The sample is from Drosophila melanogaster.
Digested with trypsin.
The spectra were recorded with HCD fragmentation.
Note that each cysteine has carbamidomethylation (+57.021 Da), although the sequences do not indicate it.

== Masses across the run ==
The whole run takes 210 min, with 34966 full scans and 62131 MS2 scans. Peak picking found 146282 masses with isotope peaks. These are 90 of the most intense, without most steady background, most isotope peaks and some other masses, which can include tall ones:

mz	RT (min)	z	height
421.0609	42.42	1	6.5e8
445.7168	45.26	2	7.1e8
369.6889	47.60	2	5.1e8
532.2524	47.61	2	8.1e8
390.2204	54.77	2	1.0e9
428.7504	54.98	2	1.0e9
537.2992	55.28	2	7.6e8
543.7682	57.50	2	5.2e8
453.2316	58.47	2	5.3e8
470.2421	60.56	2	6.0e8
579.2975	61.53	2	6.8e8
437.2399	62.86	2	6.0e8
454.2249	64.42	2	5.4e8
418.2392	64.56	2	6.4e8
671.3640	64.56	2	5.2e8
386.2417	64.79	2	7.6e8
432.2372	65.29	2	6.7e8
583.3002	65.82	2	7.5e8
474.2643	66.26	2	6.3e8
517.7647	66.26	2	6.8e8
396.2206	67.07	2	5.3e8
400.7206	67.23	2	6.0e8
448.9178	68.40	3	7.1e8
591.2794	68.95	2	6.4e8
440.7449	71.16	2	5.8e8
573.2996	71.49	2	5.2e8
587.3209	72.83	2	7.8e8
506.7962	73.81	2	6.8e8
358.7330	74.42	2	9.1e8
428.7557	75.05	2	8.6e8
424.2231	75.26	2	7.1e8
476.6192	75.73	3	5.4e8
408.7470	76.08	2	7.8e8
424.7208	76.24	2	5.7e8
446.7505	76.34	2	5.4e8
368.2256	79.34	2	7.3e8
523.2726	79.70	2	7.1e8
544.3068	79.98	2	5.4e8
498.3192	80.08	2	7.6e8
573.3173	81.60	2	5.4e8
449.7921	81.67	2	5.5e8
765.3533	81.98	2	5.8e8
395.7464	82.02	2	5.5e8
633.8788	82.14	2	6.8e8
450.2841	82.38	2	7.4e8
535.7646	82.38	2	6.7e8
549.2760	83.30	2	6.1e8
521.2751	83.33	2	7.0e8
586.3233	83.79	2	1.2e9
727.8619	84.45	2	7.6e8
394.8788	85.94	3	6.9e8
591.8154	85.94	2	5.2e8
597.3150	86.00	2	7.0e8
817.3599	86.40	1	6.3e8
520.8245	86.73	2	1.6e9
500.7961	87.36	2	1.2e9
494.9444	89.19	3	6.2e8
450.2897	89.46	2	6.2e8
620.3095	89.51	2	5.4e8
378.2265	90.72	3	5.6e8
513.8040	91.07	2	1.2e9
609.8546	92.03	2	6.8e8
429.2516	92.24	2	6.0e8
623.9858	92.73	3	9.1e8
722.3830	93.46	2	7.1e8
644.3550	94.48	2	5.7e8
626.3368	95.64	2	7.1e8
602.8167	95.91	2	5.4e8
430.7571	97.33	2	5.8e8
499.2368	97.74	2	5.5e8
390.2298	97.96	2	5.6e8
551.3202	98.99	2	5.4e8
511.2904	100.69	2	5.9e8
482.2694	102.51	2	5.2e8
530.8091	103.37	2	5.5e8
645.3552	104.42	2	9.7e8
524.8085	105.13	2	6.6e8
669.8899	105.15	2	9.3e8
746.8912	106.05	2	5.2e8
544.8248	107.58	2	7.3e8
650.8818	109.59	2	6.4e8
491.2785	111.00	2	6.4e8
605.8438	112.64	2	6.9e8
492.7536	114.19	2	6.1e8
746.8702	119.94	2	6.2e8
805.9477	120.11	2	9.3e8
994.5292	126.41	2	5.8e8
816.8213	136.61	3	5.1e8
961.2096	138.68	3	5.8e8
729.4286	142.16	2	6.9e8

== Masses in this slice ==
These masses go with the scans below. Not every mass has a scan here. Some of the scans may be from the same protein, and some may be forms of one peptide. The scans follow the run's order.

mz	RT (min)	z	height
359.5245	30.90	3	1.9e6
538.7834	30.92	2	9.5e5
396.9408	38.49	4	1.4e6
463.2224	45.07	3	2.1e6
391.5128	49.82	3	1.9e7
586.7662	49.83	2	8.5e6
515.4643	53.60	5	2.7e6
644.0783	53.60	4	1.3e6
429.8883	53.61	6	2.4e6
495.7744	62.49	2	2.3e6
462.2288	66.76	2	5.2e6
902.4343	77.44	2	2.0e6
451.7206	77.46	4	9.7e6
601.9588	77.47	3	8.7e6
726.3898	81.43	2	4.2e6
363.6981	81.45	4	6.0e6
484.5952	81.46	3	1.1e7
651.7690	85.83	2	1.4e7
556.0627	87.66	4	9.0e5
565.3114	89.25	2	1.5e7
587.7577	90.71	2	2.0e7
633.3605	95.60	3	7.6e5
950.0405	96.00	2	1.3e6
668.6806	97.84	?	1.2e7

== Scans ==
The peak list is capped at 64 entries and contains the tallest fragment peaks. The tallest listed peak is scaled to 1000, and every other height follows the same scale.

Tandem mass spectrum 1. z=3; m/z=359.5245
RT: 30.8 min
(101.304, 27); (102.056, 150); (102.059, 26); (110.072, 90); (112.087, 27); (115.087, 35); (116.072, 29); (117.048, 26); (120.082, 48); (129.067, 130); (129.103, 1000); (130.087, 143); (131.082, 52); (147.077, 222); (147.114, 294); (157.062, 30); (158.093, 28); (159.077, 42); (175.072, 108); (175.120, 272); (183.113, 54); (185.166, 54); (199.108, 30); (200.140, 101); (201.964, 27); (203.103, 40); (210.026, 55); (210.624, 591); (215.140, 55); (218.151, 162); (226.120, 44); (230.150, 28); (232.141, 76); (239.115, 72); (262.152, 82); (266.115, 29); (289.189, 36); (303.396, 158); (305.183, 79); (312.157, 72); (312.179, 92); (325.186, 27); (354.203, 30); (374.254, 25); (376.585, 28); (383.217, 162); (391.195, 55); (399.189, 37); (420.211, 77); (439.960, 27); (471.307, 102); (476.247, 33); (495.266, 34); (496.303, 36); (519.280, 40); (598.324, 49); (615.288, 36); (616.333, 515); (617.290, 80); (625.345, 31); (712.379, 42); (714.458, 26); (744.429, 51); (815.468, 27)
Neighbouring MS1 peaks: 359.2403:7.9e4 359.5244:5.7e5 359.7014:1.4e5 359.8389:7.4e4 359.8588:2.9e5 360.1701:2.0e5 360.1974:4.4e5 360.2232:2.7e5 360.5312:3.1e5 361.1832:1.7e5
Proposed sequence: SSSAKPVDSAK
Certainty: near certain
Protein: RE40412p (Dmel\CG3420, Q8SYQ8)
Labelled peaks:
129.10 y1-H2O
616.33 y6
147.11 y1
147.08 a2
218.15 y2
130.09 y1-NH3
175.07 b2
200.14 y2-H2O
305.18 y3
420.21 y4
312.16 int. PVD
744.43 y7
598.32 y6-H2O
519.28 y5
399.19 int. PVDS
495.27 y10 2+
157.06 b2-H2O
815.47 y8

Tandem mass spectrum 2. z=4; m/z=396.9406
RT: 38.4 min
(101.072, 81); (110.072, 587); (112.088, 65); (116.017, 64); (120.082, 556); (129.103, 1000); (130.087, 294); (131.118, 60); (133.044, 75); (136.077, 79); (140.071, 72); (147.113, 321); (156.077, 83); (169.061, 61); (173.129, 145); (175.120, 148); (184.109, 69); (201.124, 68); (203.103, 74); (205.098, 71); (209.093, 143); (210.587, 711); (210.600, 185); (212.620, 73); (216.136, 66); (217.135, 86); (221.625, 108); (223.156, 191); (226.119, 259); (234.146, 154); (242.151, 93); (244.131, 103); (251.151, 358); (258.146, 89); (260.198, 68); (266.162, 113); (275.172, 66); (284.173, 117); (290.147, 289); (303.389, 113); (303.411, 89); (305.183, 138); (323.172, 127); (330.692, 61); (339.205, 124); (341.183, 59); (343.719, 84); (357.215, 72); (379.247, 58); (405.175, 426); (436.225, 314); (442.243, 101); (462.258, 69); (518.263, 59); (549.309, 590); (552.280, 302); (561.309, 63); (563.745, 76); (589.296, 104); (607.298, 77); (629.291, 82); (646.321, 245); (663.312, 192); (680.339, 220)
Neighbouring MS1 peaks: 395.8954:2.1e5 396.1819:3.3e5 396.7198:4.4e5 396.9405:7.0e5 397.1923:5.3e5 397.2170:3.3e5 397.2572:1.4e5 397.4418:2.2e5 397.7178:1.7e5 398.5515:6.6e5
Proposed sequence: QTTHRPFCDGTHK
Certainty: likely
Protein: RE40412p (Dmel\CG3420, Q8SYQ8), if the peptide is right
Labelled peaks:
129.10 y1-H2O
110.07 immonium H
120.08 immonium F
147.11 y1
130.09 y1-NH3
284.17 y2
266.16 y2-H2O
221.63 y4 2+
442.24 y4
101.07 a1
607.30 b5-NH3
563.75 b9-NH3 2+
133.04 immonium C(cam)
212.62 y4-H2O 2+
184.11 y3-H2O 2+
112.09 immonium R-NH3

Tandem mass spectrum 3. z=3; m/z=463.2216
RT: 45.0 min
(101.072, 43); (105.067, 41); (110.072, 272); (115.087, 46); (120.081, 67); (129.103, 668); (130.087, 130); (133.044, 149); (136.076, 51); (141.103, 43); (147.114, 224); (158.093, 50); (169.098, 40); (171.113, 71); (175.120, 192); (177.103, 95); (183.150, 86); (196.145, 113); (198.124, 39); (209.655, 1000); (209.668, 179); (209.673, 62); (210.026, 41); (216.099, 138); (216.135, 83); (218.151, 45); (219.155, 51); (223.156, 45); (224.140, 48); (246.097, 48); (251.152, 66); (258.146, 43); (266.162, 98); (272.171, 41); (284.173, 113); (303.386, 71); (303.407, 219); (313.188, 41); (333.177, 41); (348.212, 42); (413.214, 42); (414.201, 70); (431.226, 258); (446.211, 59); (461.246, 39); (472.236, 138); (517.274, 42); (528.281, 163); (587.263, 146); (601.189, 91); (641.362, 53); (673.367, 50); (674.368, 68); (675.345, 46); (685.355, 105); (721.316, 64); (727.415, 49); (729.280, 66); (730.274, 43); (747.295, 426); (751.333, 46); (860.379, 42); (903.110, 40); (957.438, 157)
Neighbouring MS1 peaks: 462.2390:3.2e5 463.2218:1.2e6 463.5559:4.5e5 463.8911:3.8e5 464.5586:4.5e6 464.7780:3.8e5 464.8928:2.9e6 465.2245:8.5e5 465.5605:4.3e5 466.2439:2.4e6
Proposed sequence: SKSQPLCDGMHK
Certainty: near certain
Protein: RE40412p (Dmel\CG3420, Q8SYQ8)
Labelled peaks:
129.10 y1-H2O
747.30 y6
110.07 immonium H
431.23 b4
147.11 y1
528.28 b5
957.44 y8
133.04 immonium C(cam)
587.26 y5
472.24 y4
130.09 y1-NH3
284.17 y2
266.16 y2-H2O
216.14 b2
414.20 b4-NH3
729.28 y6-H2O
641.36 b6
101.07 immonium Q
730.27 y6-NH3
860.38 y7
413.21 b4-H2O
198.12 b2-H2O

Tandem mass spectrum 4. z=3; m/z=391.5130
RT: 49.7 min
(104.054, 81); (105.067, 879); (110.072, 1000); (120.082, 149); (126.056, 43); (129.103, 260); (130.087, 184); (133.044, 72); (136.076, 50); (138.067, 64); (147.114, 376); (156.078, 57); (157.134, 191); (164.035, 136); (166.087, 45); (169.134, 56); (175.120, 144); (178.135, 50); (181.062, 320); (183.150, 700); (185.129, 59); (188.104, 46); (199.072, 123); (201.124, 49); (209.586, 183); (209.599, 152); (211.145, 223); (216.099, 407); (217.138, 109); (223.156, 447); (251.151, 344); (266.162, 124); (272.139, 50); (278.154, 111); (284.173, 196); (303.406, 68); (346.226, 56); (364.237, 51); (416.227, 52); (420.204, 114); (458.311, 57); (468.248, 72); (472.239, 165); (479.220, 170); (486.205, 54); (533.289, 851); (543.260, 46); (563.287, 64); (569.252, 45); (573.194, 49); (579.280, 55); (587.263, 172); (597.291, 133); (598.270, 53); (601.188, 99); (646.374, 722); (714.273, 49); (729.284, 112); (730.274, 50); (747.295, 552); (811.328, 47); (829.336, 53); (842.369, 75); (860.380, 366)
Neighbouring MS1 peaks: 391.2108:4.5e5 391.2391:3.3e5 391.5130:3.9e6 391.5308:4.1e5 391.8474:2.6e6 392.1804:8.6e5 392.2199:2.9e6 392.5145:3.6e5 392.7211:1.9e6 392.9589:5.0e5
Relative to scan 3, this peptide measures about 215.13 Da lighter. Recurring here: scan 3's y1, y2, y4, y5, y6 and y7. Shifted by that mass: that scan's b4 to 216.10 (b2 here).
Proposed sequence: SQPLCDGMHK
Certainty: near certain
Protein: RE40412p (Dmel\CG3420, Q8SYQ8)
Labelled peaks:
110.07 immonium H
747.30 y6
216.10 b2
147.11 y1
860.38 y7
129.10 y1-H2O
284.17 y2
130.09 y1-NH3
587.26 y5
479.22 y8 2+
472.24 y4
266.16 y2-H2O
199.07 b2-NH3
729.28 y6-H2O
104.05 immonium M
842.37 y7-H2O
133.04 immonium C(cam)
486.21 int. PLCD
730.27 y6-NH3
188.10 a2
569.25 y5-H2O

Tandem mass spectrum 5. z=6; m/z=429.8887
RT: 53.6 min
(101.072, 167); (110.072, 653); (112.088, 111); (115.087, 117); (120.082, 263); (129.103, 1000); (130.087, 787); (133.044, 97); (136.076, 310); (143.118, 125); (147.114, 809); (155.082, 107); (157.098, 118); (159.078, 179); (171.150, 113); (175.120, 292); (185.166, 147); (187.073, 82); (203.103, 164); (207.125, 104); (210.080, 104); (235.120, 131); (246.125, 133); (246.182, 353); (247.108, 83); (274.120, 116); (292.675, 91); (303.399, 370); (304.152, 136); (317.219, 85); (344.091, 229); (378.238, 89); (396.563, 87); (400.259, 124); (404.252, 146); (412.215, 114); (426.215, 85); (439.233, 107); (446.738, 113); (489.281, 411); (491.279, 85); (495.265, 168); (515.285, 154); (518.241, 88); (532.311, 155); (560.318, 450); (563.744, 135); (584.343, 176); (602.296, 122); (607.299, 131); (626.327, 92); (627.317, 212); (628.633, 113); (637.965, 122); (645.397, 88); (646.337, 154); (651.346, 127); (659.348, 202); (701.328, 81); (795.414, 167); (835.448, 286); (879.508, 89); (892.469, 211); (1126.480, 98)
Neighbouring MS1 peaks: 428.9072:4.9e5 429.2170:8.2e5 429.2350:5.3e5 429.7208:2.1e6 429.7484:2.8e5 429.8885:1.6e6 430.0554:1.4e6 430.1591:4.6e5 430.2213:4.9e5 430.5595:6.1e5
Proposed sequence: QTTHRPFCDGTHKQPHIQSAVK as its M+1 isotope
Certainty: very likely
Protein: RE40412p (Dmel\CG3420, Q8SYQ8)
Labelled peaks:
129.10 y1-H2O
147.11 y1
130.09 y1-NH3
110.07 immonium H
246.18 y2
120.08 immonium F
101.07 a1
532.31 y5
515.29 y5-NH3
404.25 y4
304.15 b5-NH3 2+
563.74 b9-NH3 2+
607.30 b5-NH3
112.09 immonium R-NH3
1126.48 b9-NH3
133.04 immonium C(cam)
879.51 y8
645.40 y6
426.22 b7-NH3 2+
317.22 y3

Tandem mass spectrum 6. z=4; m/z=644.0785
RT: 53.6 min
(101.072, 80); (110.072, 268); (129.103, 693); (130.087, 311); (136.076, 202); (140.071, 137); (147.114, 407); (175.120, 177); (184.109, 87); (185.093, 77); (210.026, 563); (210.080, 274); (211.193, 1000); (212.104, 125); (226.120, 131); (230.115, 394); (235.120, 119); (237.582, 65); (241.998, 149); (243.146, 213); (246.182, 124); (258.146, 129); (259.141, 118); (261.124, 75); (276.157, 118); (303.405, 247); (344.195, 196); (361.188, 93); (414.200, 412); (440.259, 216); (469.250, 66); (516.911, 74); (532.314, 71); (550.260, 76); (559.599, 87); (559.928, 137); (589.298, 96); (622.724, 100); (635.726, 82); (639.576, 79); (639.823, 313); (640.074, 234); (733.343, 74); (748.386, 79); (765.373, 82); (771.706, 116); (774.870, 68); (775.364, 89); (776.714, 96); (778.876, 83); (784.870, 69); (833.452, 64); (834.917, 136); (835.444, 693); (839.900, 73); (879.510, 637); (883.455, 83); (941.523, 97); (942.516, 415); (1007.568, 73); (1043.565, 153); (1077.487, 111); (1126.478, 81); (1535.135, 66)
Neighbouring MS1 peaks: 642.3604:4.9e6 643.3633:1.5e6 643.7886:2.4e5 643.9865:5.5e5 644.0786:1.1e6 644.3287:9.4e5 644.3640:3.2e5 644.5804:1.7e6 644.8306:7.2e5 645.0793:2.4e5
Proposed sequence: QTTHRPFCDGTHKQPHIQSAVK
Certainty: very likely
Protein: RE40412p (Dmel\CG3420, Q8SYQ8)
Labelled peaks:
129.10 y1-H2O
879.51 y8
147.11 y1
230.12 b2
639.82 prec-NH3 4+
130.09 y1-NH3
110.07 immonium H
640.07 prec-NH3 4+ iso1
440.26 y8 2+
258.15 y5-NH3 2+
212.10 b2-H2O
246.18 y2
776.71 b20 3+
361.19 b6 2+
775.36 b13-NH3 2+
1126.48 b9-NH3
101.07 a1
748.39 y19 3+
639.58 prec-H2O 4+
1007.57 y9
532.31 y5
774.87 b13-H2O 2+

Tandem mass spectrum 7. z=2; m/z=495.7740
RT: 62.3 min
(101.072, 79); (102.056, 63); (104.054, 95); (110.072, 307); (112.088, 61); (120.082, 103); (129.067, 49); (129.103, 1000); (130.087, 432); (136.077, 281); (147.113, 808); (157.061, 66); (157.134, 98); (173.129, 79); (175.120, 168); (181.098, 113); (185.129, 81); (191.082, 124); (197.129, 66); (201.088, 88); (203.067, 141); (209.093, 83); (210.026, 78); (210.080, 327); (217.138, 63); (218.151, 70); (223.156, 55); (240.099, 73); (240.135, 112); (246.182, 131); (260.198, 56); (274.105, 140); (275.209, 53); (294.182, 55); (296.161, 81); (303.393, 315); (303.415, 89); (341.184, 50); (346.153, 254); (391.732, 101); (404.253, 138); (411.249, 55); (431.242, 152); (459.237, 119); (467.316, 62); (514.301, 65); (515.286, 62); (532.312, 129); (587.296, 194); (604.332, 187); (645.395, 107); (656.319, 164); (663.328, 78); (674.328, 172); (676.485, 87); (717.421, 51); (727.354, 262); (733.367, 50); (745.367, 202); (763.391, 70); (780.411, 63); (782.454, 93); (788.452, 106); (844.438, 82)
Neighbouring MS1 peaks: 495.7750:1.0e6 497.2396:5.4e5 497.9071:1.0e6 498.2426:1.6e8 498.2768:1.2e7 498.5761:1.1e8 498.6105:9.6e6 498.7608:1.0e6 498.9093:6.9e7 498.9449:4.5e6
Against scan 6, the neutral mass is about 1582.75 Da lighter. Recurring here: scan 6's y1, y2 and y5.
Proposed sequence: (pyro)-QPHIQSAVK
Certainty: near certain
Protein: RE40412p (Dmel\CG3420, Q8SYQ8)
Labelled peaks:
129.10 y1-H2O
147.11 y1
130.09 y1-NH3
110.07 immonium H
727.35 b7-H2O
346.15 b3
745.37 b7
587.30 b5
674.33 b6
656.32 b6-H2O
431.24 a4
404.25 y4
246.18 y2
532.31 y5
191.08 b2-H2O
459.24 b4
181.10 a2
645.40 y6
391.73 y7 2+
782.45 y7
209.09 b2
844.44 b8
101.07 immonium Q
514.30 y5-H2O
515.29 y5-NH3

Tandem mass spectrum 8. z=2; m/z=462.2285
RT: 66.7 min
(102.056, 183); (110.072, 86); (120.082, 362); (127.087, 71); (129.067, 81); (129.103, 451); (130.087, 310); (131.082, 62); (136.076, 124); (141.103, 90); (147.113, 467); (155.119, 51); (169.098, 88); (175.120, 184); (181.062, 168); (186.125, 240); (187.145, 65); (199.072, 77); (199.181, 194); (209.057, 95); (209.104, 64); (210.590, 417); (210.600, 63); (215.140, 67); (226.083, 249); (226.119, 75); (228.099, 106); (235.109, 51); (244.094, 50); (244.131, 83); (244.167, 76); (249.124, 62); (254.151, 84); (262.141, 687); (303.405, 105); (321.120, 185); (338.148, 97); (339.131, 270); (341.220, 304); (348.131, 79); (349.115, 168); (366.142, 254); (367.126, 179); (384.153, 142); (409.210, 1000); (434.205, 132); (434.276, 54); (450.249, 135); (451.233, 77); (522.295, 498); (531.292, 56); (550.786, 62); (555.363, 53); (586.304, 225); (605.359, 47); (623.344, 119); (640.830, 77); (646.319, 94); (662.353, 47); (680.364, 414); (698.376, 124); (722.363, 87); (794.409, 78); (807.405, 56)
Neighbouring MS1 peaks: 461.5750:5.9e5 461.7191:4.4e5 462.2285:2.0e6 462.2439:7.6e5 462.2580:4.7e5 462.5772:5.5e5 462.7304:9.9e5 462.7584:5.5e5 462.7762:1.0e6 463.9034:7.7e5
Proposed sequence: ENGTIFDK
Certainty: near certain
Protein: RE40412p (Dmel\CG3420, Q8SYQ8)
Labelled peaks:
409.21 y3
262.14 y2
522.30 y4
147.11 y1
129.10 y1-H2O
680.36 y6
120.08 immonium F
130.09 y1-NH3
226.08 b2-H2O
102.06 a1
384.15 b4-H2O
623.34 y5
244.13 y2-H2O
794.41 y7
215.14 int. TI
187.15 int. TI-CO
244.09 b2
662.35 y6-H2O

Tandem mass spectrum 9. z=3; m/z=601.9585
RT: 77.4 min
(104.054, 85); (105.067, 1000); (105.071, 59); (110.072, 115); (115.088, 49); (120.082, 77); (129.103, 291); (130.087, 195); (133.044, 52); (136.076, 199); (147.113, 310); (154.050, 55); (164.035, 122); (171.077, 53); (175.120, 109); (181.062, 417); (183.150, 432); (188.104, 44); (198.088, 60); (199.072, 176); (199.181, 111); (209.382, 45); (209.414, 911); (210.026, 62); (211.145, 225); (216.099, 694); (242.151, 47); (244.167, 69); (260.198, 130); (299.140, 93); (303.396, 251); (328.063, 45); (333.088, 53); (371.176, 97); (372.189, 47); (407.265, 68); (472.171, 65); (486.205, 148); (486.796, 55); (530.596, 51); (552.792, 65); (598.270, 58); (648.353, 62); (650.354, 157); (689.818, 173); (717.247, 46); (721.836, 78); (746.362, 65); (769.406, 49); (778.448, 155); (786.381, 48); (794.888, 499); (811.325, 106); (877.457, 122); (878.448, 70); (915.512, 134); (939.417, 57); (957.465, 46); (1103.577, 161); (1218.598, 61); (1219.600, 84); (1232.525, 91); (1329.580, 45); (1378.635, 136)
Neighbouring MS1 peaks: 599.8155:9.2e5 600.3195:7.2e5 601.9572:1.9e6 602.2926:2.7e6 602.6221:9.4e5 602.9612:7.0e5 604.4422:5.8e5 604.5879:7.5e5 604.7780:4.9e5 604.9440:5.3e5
Relative to scan 4, the neutral mass is about 631.34 Da heavier. Recurring here: that scan's b2 and y1. Moved by the same mass, divided by the ion's charge: scan 4's y2 to 915.51 (y7 here), y4 to 1103.58 (y9 here), y5 to 1218.60 (y10 here), y6 to 1378.64 (y11 here), y8 2+ to 794.89 (y13 2+ here).
Proposed sequence: SQPLCDGMHKNEFLK
Certainty: near certain
Protein: RE40412p (Dmel\CG3420, Q8SYQ8)
Labelled peaks:
216.10 b2
794.89 y13 2+
147.11 y1
129.10 y1-H2O
130.09 y1-NH3
199.07 b2-NH3
689.82 y11 2+
1103.58 y9
650.35 y5
778.45 y6
486.21 int. PLCD
1378.64 y11
915.51 y7
260.20 y2
110.07 immonium H
371.18 int. PLC
104.05 immonium M
1219.60 y10 iso1
120.08 immonium F
407.27 y3
746.36 y12 2+
1218.60 y10
198.09 b2-H2O
333.09 int. CDG
133.04 immonium C(cam)
786.38 y13-NH3 2+
372.19 int. KNE
188.10 a2

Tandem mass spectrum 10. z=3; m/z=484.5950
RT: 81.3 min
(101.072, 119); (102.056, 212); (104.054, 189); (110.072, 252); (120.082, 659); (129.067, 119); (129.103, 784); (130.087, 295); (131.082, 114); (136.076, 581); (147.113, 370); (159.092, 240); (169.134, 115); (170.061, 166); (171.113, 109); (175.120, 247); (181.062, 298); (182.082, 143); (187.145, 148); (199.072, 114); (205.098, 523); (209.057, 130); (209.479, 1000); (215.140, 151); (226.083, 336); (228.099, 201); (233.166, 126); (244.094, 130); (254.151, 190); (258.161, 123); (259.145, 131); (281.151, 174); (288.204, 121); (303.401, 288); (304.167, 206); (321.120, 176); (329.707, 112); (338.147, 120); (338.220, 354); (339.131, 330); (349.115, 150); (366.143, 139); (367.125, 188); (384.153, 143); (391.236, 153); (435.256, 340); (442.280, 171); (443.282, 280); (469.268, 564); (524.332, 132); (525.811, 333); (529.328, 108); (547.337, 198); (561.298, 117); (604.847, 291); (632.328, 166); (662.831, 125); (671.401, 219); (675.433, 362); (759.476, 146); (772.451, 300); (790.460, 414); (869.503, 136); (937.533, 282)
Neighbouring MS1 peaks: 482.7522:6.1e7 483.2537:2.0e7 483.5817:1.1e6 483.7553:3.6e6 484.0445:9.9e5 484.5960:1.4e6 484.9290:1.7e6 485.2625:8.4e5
Compared with scan 8, this peptide measures about 528.32 Da heavier. Recurring here: that scan's b2 and y1. Moved by the same mass: scan 8's y2 to 790.46 (y6 here), y3 to 937.53 (y7 here).
Proposed sequence: ENGTIFDKRPFK
Certainty: near certain
Protein: RE40412p (Dmel\CG3420, Q8SYQ8)
Labelled peaks:
129.10 y1-H2O
120.08 immonium F
469.27 y7 2+
790.46 y6
147.11 y1
675.43 y5
338.22 y5 2+
226.08 b2-H2O
525.81 y8 2+
772.45 y6-H2O
130.09 y1-NH3
604.85 y10 2+
937.53 y7
102.06 a1
547.34 y4
391.24 y3
384.15 b4-H2O
244.09 b2
329.71 y5-NH3 2+
529.33 y4-H2O

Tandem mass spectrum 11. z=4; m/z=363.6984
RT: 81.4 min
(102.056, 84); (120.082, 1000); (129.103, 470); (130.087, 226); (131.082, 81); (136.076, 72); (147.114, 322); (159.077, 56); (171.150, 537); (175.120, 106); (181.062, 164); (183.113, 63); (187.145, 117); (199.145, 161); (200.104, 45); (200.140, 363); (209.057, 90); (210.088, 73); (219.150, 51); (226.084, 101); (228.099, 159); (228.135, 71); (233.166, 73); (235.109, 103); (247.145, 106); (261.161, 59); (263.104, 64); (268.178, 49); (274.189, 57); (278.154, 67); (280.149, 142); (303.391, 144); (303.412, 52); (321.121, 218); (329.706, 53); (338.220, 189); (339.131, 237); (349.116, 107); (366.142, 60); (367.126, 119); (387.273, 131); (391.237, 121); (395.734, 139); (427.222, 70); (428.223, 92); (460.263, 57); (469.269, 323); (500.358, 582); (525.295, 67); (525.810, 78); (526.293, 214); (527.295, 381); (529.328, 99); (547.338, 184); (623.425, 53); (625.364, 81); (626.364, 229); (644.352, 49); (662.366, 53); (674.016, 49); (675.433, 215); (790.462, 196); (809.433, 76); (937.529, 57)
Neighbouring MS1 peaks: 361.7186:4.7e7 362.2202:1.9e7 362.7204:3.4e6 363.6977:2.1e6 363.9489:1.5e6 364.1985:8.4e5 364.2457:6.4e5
The same neutral mass as scan 10, at another charge and at about the same time. The peaks in common include that scan's y3, y4, y5, y5 2+, y6, y7, y7 2+ and y8 2+.
Proposed sequence: ENGTIFDKRPFK
Certainty: near certain
Protein: RE40412p (Dmel\CG3420, Q8SYQ8)
Labelled peaks:
120.08 immonium F
129.10 y1-H2O
469.27 y7 2+
147.11 y1
130.09 y1-NH3
675.43 y5
790.46 y6
338.22 y5 2+
547.34 y4
395.73 y6 2+
391.24 y3
226.08 b2-H2O
529.33 y4-H2O
102.06 a1
525.81 y8 2+
937.53 y7
460.26 y7-H2O 2+
329.71 y5-NH3 2+

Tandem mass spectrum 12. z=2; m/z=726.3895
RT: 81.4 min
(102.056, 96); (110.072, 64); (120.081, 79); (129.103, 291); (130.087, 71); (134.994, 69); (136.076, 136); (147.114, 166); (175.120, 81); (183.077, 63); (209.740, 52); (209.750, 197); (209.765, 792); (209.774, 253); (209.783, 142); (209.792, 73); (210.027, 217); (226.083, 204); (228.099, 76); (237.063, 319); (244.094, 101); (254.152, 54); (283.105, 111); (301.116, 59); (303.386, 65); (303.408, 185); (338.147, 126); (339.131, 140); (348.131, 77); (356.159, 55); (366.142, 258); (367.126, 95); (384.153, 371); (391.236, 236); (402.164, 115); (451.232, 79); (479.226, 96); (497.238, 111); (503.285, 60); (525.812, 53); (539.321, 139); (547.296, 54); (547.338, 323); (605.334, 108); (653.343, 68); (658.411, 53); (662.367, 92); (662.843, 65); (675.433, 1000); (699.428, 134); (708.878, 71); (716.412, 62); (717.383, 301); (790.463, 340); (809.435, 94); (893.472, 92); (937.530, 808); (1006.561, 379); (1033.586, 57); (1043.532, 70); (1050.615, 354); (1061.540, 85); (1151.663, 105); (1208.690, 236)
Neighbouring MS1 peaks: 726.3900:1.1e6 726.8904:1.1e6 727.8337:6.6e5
The same neutral mass as scan 11, at another charge and at about the same time. The peaks in common include that scan's y1, y3, y4, y5, y6, y7 and y8 2+.
Proposed sequence: ENGTIFDKRPFK
Certainty: near certain
Protein: RE40412p (Dmel\CG3420, Q8SYQ8)
Labelled peaks:
675.43 y5
937.53 y7
384.15 b4-H2O
1050.62 y8
790.46 y6
547.34 y4
717.38 prec-H2O 2+
129.10 y1-H2O
1208.69 y10
391.24 y3
226.08 b2-H2O
147.11 y1
402.16 b4
497.24 b5-H2O
283.11 b3-H2O
1151.66 y9
244.09 b2
102.06 a1
1061.54 b9
120.08 immonium F
130.09 y1-NH3
1043.53 b9-H2O
301.12 b3
1033.59 y8-NH3
658.41 y5-NH3
525.81 y8 2+

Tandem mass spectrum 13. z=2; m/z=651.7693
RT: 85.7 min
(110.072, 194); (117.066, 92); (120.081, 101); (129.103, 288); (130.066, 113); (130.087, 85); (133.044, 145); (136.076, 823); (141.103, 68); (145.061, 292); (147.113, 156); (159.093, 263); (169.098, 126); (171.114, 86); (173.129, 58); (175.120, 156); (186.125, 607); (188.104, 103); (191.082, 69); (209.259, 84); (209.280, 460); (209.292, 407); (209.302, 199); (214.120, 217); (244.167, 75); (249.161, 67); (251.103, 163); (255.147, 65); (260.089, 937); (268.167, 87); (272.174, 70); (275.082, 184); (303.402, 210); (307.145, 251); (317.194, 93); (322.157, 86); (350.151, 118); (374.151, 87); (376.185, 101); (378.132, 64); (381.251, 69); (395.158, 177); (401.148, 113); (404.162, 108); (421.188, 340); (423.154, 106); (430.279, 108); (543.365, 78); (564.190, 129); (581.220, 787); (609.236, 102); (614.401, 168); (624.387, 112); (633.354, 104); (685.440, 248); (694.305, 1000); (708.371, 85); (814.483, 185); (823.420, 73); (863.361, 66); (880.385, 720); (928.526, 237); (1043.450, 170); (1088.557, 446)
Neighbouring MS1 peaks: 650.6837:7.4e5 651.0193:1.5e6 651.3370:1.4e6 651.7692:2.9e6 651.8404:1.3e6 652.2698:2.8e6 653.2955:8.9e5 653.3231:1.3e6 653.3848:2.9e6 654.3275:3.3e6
Proposed sequence: SGDYWLCNCK
Certainty: near certain
Protein: RE40412p (Dmel\CG3420, Q8SYQ8)
Labelled peaks:
694.31 y5
260.09 b3
136.08 immonium Y
581.22 y4
880.39 y6
421.19 y3
145.06 b2
129.10 y1-H2O
159.09 immonium W
307.15 y2
275.08 int. CN
395.16 a4
1043.45 y7
147.11 y1
133.04 immonium C(cam)
564.19 y4-NH3
350.15 int. YW
404.16 y3-NH3
423.15 b4
609.24 b5
117.07 a2
322.16 int. YW-CO
130.09 y1-NH3
863.36 y6-NH3

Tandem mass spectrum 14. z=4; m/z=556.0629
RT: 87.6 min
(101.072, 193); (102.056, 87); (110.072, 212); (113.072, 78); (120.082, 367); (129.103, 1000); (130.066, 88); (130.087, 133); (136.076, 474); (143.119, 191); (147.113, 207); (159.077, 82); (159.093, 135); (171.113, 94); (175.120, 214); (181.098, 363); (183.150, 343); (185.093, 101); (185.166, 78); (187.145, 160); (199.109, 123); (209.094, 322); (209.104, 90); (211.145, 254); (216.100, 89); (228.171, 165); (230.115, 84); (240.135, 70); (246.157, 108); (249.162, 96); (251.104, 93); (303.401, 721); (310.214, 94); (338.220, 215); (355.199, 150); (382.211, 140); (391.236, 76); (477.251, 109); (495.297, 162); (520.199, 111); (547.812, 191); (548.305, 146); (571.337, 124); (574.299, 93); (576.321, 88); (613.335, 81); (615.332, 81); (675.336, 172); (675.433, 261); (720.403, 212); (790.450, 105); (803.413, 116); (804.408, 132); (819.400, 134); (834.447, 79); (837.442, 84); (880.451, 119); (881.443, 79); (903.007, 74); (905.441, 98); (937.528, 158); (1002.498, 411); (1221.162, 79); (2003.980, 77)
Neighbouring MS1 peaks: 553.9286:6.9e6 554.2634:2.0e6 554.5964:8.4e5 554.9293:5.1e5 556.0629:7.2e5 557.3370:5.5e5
Proposed sequence: QTAVLQKENGTIFDKRPFK as its M+1 isotope
Certainty: very likely
Protein: RE40412p (Dmel\CG3420, Q8SYQ8)
Labelled peaks:
129.10 y1-H2O
120.08 immonium F
675.43 y5
338.22 y5 2+
147.11 y1
101.07 a1
495.30 b5-H2O
937.53 y7
382.21 b4-H2O
130.09 y1-NH3
790.45 y6
102.06 immonium E
230.12 b2
837.44 b15 2+
391.24 y3

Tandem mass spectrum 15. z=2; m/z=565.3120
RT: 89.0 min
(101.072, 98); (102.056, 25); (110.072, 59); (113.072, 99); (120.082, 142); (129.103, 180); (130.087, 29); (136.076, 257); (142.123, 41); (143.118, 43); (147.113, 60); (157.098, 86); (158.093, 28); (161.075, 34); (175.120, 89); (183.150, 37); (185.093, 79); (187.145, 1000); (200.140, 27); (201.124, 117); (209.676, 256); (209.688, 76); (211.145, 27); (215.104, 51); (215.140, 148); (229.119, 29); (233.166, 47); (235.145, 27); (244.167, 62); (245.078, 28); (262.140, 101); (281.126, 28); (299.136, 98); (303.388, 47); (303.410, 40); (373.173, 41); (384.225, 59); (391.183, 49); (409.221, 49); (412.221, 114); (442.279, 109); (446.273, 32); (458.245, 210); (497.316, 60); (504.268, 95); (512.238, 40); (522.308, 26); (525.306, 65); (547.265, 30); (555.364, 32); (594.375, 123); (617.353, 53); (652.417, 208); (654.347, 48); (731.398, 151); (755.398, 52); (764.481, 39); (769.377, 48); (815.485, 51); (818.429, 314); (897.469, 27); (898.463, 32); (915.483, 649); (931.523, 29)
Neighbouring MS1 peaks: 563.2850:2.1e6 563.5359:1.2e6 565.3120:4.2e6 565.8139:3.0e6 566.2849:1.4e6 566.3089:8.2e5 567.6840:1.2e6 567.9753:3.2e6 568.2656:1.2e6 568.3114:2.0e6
Proposed sequence: TIPSNLLEDK
Certainty: near certain
Protein: RE40412p (Dmel\CG3420, Q8SYQ8)
Labelled peaks:
187.15 a2
915.48 y8
818.43 y7
458.25 y8 2+
129.10 y1-H2O
731.40 y6
215.14 b2
412.22 int. IPSN
262.14 y2
299.14 int. PSN
504.27 y4
157.10 int. PS-CO
185.09 int. PS
525.31 int. PSNLL
147.11 y1
617.35 y5
391.18 y3
654.35 int. PSNLLE
373.17 y3-H2O
183.15 int. IP-CO
898.46 y8-NH3
130.09 y1-NH3
281.13 int. PSN-H2O
245.08 int. ED
211.15 int. IP
897.47 y8-H2O
102.06 immonium E

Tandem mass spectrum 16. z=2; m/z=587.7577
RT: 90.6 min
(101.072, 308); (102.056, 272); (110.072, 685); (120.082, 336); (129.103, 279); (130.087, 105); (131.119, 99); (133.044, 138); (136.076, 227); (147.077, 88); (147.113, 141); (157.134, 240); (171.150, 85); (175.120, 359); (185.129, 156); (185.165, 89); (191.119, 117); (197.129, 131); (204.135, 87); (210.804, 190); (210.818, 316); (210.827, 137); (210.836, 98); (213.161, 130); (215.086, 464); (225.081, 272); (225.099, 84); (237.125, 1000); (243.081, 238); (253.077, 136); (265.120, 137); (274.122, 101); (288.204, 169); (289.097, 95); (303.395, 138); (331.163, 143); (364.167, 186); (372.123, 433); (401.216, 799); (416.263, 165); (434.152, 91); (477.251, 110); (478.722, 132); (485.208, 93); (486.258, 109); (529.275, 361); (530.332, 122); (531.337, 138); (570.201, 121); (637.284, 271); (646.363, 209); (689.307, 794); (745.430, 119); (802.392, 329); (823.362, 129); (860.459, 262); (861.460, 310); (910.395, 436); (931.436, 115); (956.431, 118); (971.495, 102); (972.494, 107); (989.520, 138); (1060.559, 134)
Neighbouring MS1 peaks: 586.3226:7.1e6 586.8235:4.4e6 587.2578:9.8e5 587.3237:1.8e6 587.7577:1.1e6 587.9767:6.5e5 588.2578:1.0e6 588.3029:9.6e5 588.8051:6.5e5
Proposed sequence: TYSWCLCGK
Certainty: near certain
Protein: RE40412p (Dmel\CG3420, Q8SYQ8)
Labelled peaks:
237.13 a2
910.40 y7
129.10 y1-H2O
637.28 y5
136.08 immonium Y
364.17 y3
147.11 y1
133.04 immonium C(cam)
265.12 b2
823.36 y6
477.25 y4
130.09 y1-NH3
204.14 y2

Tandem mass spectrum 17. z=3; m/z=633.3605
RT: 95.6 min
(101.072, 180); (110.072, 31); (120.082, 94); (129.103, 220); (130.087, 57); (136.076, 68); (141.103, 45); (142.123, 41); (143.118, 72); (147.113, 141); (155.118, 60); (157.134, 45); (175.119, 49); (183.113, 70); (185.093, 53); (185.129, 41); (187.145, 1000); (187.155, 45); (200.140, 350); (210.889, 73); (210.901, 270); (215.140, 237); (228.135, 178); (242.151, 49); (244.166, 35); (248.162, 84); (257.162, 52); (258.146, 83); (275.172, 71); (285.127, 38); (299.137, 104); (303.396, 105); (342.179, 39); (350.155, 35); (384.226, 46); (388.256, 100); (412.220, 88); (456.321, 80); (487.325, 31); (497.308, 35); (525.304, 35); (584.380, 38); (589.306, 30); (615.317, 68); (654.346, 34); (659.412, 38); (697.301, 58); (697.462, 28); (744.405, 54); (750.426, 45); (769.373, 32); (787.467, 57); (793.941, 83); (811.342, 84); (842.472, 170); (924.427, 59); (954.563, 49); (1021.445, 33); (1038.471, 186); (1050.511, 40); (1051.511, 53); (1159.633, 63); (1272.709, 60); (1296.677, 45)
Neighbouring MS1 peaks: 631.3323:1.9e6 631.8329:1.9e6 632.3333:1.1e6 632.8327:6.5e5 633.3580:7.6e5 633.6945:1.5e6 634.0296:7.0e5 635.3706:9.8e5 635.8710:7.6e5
Compared with scan 15, this peptide measures about 768.45 Da heavier. Recurring here: scan 15's b2 and y1. Shifted by that mass, divided by the ion's charge: that scan's y3 to 1159.63 (y10 here), y4 to 1272.71 (y11 here), y8 2+ to 842.47 (y15 2+ here).
Proposed sequence: TIPSNLLEDKQTAVLQK
Certainty: near certain
Protein: RE40412p (Dmel\CG3420, Q8SYQ8)
Labelled peaks:
187.15 a2
215.14 b2
129.10 y1-H2O
101.07 immonium Q
842.47 y15 2+
147.11 y1
299.14 int. PSN
388.26 y3
412.22 int. IPSN
258.15 y2-NH3
793.94 y14 2+
275.17 y2
1159.63 y10
1272.71 y11
787.47 y7
130.09 y1-NH3
257.16 y2-H2O
750.43 y13 2+
659.41 y6
244.17 y4 2+
525.30 int. PSNLL
654.35 int. PSNLLE
487.33 y4

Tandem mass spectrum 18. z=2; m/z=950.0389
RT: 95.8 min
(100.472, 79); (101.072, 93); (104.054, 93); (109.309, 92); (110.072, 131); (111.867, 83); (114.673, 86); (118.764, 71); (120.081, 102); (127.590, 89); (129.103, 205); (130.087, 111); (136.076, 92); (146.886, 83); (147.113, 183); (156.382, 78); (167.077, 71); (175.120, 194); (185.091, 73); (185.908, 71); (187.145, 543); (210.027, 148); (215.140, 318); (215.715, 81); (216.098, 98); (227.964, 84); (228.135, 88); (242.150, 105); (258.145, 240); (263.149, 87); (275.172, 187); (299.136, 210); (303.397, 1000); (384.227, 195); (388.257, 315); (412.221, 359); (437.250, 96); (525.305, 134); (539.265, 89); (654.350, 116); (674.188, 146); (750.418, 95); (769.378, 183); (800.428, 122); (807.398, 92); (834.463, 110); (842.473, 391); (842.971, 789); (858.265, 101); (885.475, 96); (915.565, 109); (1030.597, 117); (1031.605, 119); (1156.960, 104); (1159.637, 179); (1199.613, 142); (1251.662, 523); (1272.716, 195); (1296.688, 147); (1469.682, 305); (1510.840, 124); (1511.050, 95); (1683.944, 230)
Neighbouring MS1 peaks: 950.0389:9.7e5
Proposed sequence: TIPSNLLEDKQTAVLQK as its M+1 isotope
Certainty: near certain
Protein: RE40412p (Dmel\CG3420, Q8SYQ8)
Labelled peaks:
842.97 y15 2+ iso1
187.15 a2
842.47 y15 2+
412.22 int. IPSN
215.14 b2
388.26 y3
258.15 y2-NH3
1683.94 y15
299.14 int. PSN
129.10 y1-H2O
1272.72 y11
275.17 y2
147.11 y1
1159.64 y10
525.31 int. PSNLL
1510.84 b14
1031.61 y9 iso1
1030.60 y9
654.35 int. PSNLLE
130.09 y1-NH3
915.57 y8
750.42 y13 2+
101.07 immonium Q

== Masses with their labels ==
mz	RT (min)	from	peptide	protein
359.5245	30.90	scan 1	SSSAKPVDSAK	RE40412p (Q8SYQ8)
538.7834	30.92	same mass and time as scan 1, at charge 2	SSSAKPVDSAK	RE40412p (Q8SYQ8)
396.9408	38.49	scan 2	QTTHRPFCDGTHK (uncertain)	RE40412p (Q8SYQ8), if the peptide is right
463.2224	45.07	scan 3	SKSQPLCDGMHK	RE40412p (Q8SYQ8)
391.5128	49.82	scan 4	SQPLCDGMHK	RE40412p (Q8SYQ8)
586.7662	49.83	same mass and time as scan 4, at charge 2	SQPLCDGMHK	RE40412p (Q8SYQ8)
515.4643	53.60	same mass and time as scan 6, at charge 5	QTTHRPFCDGTHKQPHIQSAVK	RE40412p (Q8SYQ8)
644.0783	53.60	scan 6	QTTHRPFCDGTHKQPHIQSAVK	RE40412p (Q8SYQ8)
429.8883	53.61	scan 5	QTTHRPFCDGTHKQPHIQSAVK as its M+1 isotope	RE40412p (Q8SYQ8)
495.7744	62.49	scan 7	(pyro)-QPHIQSAVK	RE40412p (Q8SYQ8)
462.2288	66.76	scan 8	ENGTIFDK	RE40412p (Q8SYQ8)
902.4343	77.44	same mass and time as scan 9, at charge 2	SQPLCDGMHKNEFLK	RE40412p (Q8SYQ8)
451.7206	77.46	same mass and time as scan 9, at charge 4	SQPLCDGMHKNEFLK	RE40412p (Q8SYQ8)
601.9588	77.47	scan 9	SQPLCDGMHKNEFLK	RE40412p (Q8SYQ8)
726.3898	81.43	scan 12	ENGTIFDKRPFK	RE40412p (Q8SYQ8)
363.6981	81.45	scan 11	ENGTIFDKRPFK	RE40412p (Q8SYQ8)
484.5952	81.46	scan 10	ENGTIFDKRPFK	RE40412p (Q8SYQ8)
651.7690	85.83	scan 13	SGDYWLCNCK	RE40412p (Q8SYQ8)
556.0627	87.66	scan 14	QTAVLQKENGTIFDKRPFK as its M+1 isotope	RE40412p (Q8SYQ8)
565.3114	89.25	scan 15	TIPSNLLEDK	RE40412p (Q8SYQ8)
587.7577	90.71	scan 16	TYSWCLCGK	RE40412p (Q8SYQ8)
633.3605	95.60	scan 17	TIPSNLLEDKQTAVLQK	RE40412p (Q8SYQ8)
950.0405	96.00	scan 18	TIPSNLLEDKQTAVLQK as its M+1 isotope	RE40412p (Q8SYQ8)
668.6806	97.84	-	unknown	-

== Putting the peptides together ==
- Scans 1, 3, 4, 5, 6, 7, 8, 9, 10, 11, 12, 13, 14, 15, 16, 17 and 18: 13 peptides of RE40412p (Dmel\CG3420, Q8SYQ8). These scans cover residues 20-59, 67-92 and 105-136 of its 136 residues. Scan 2 may belong here too.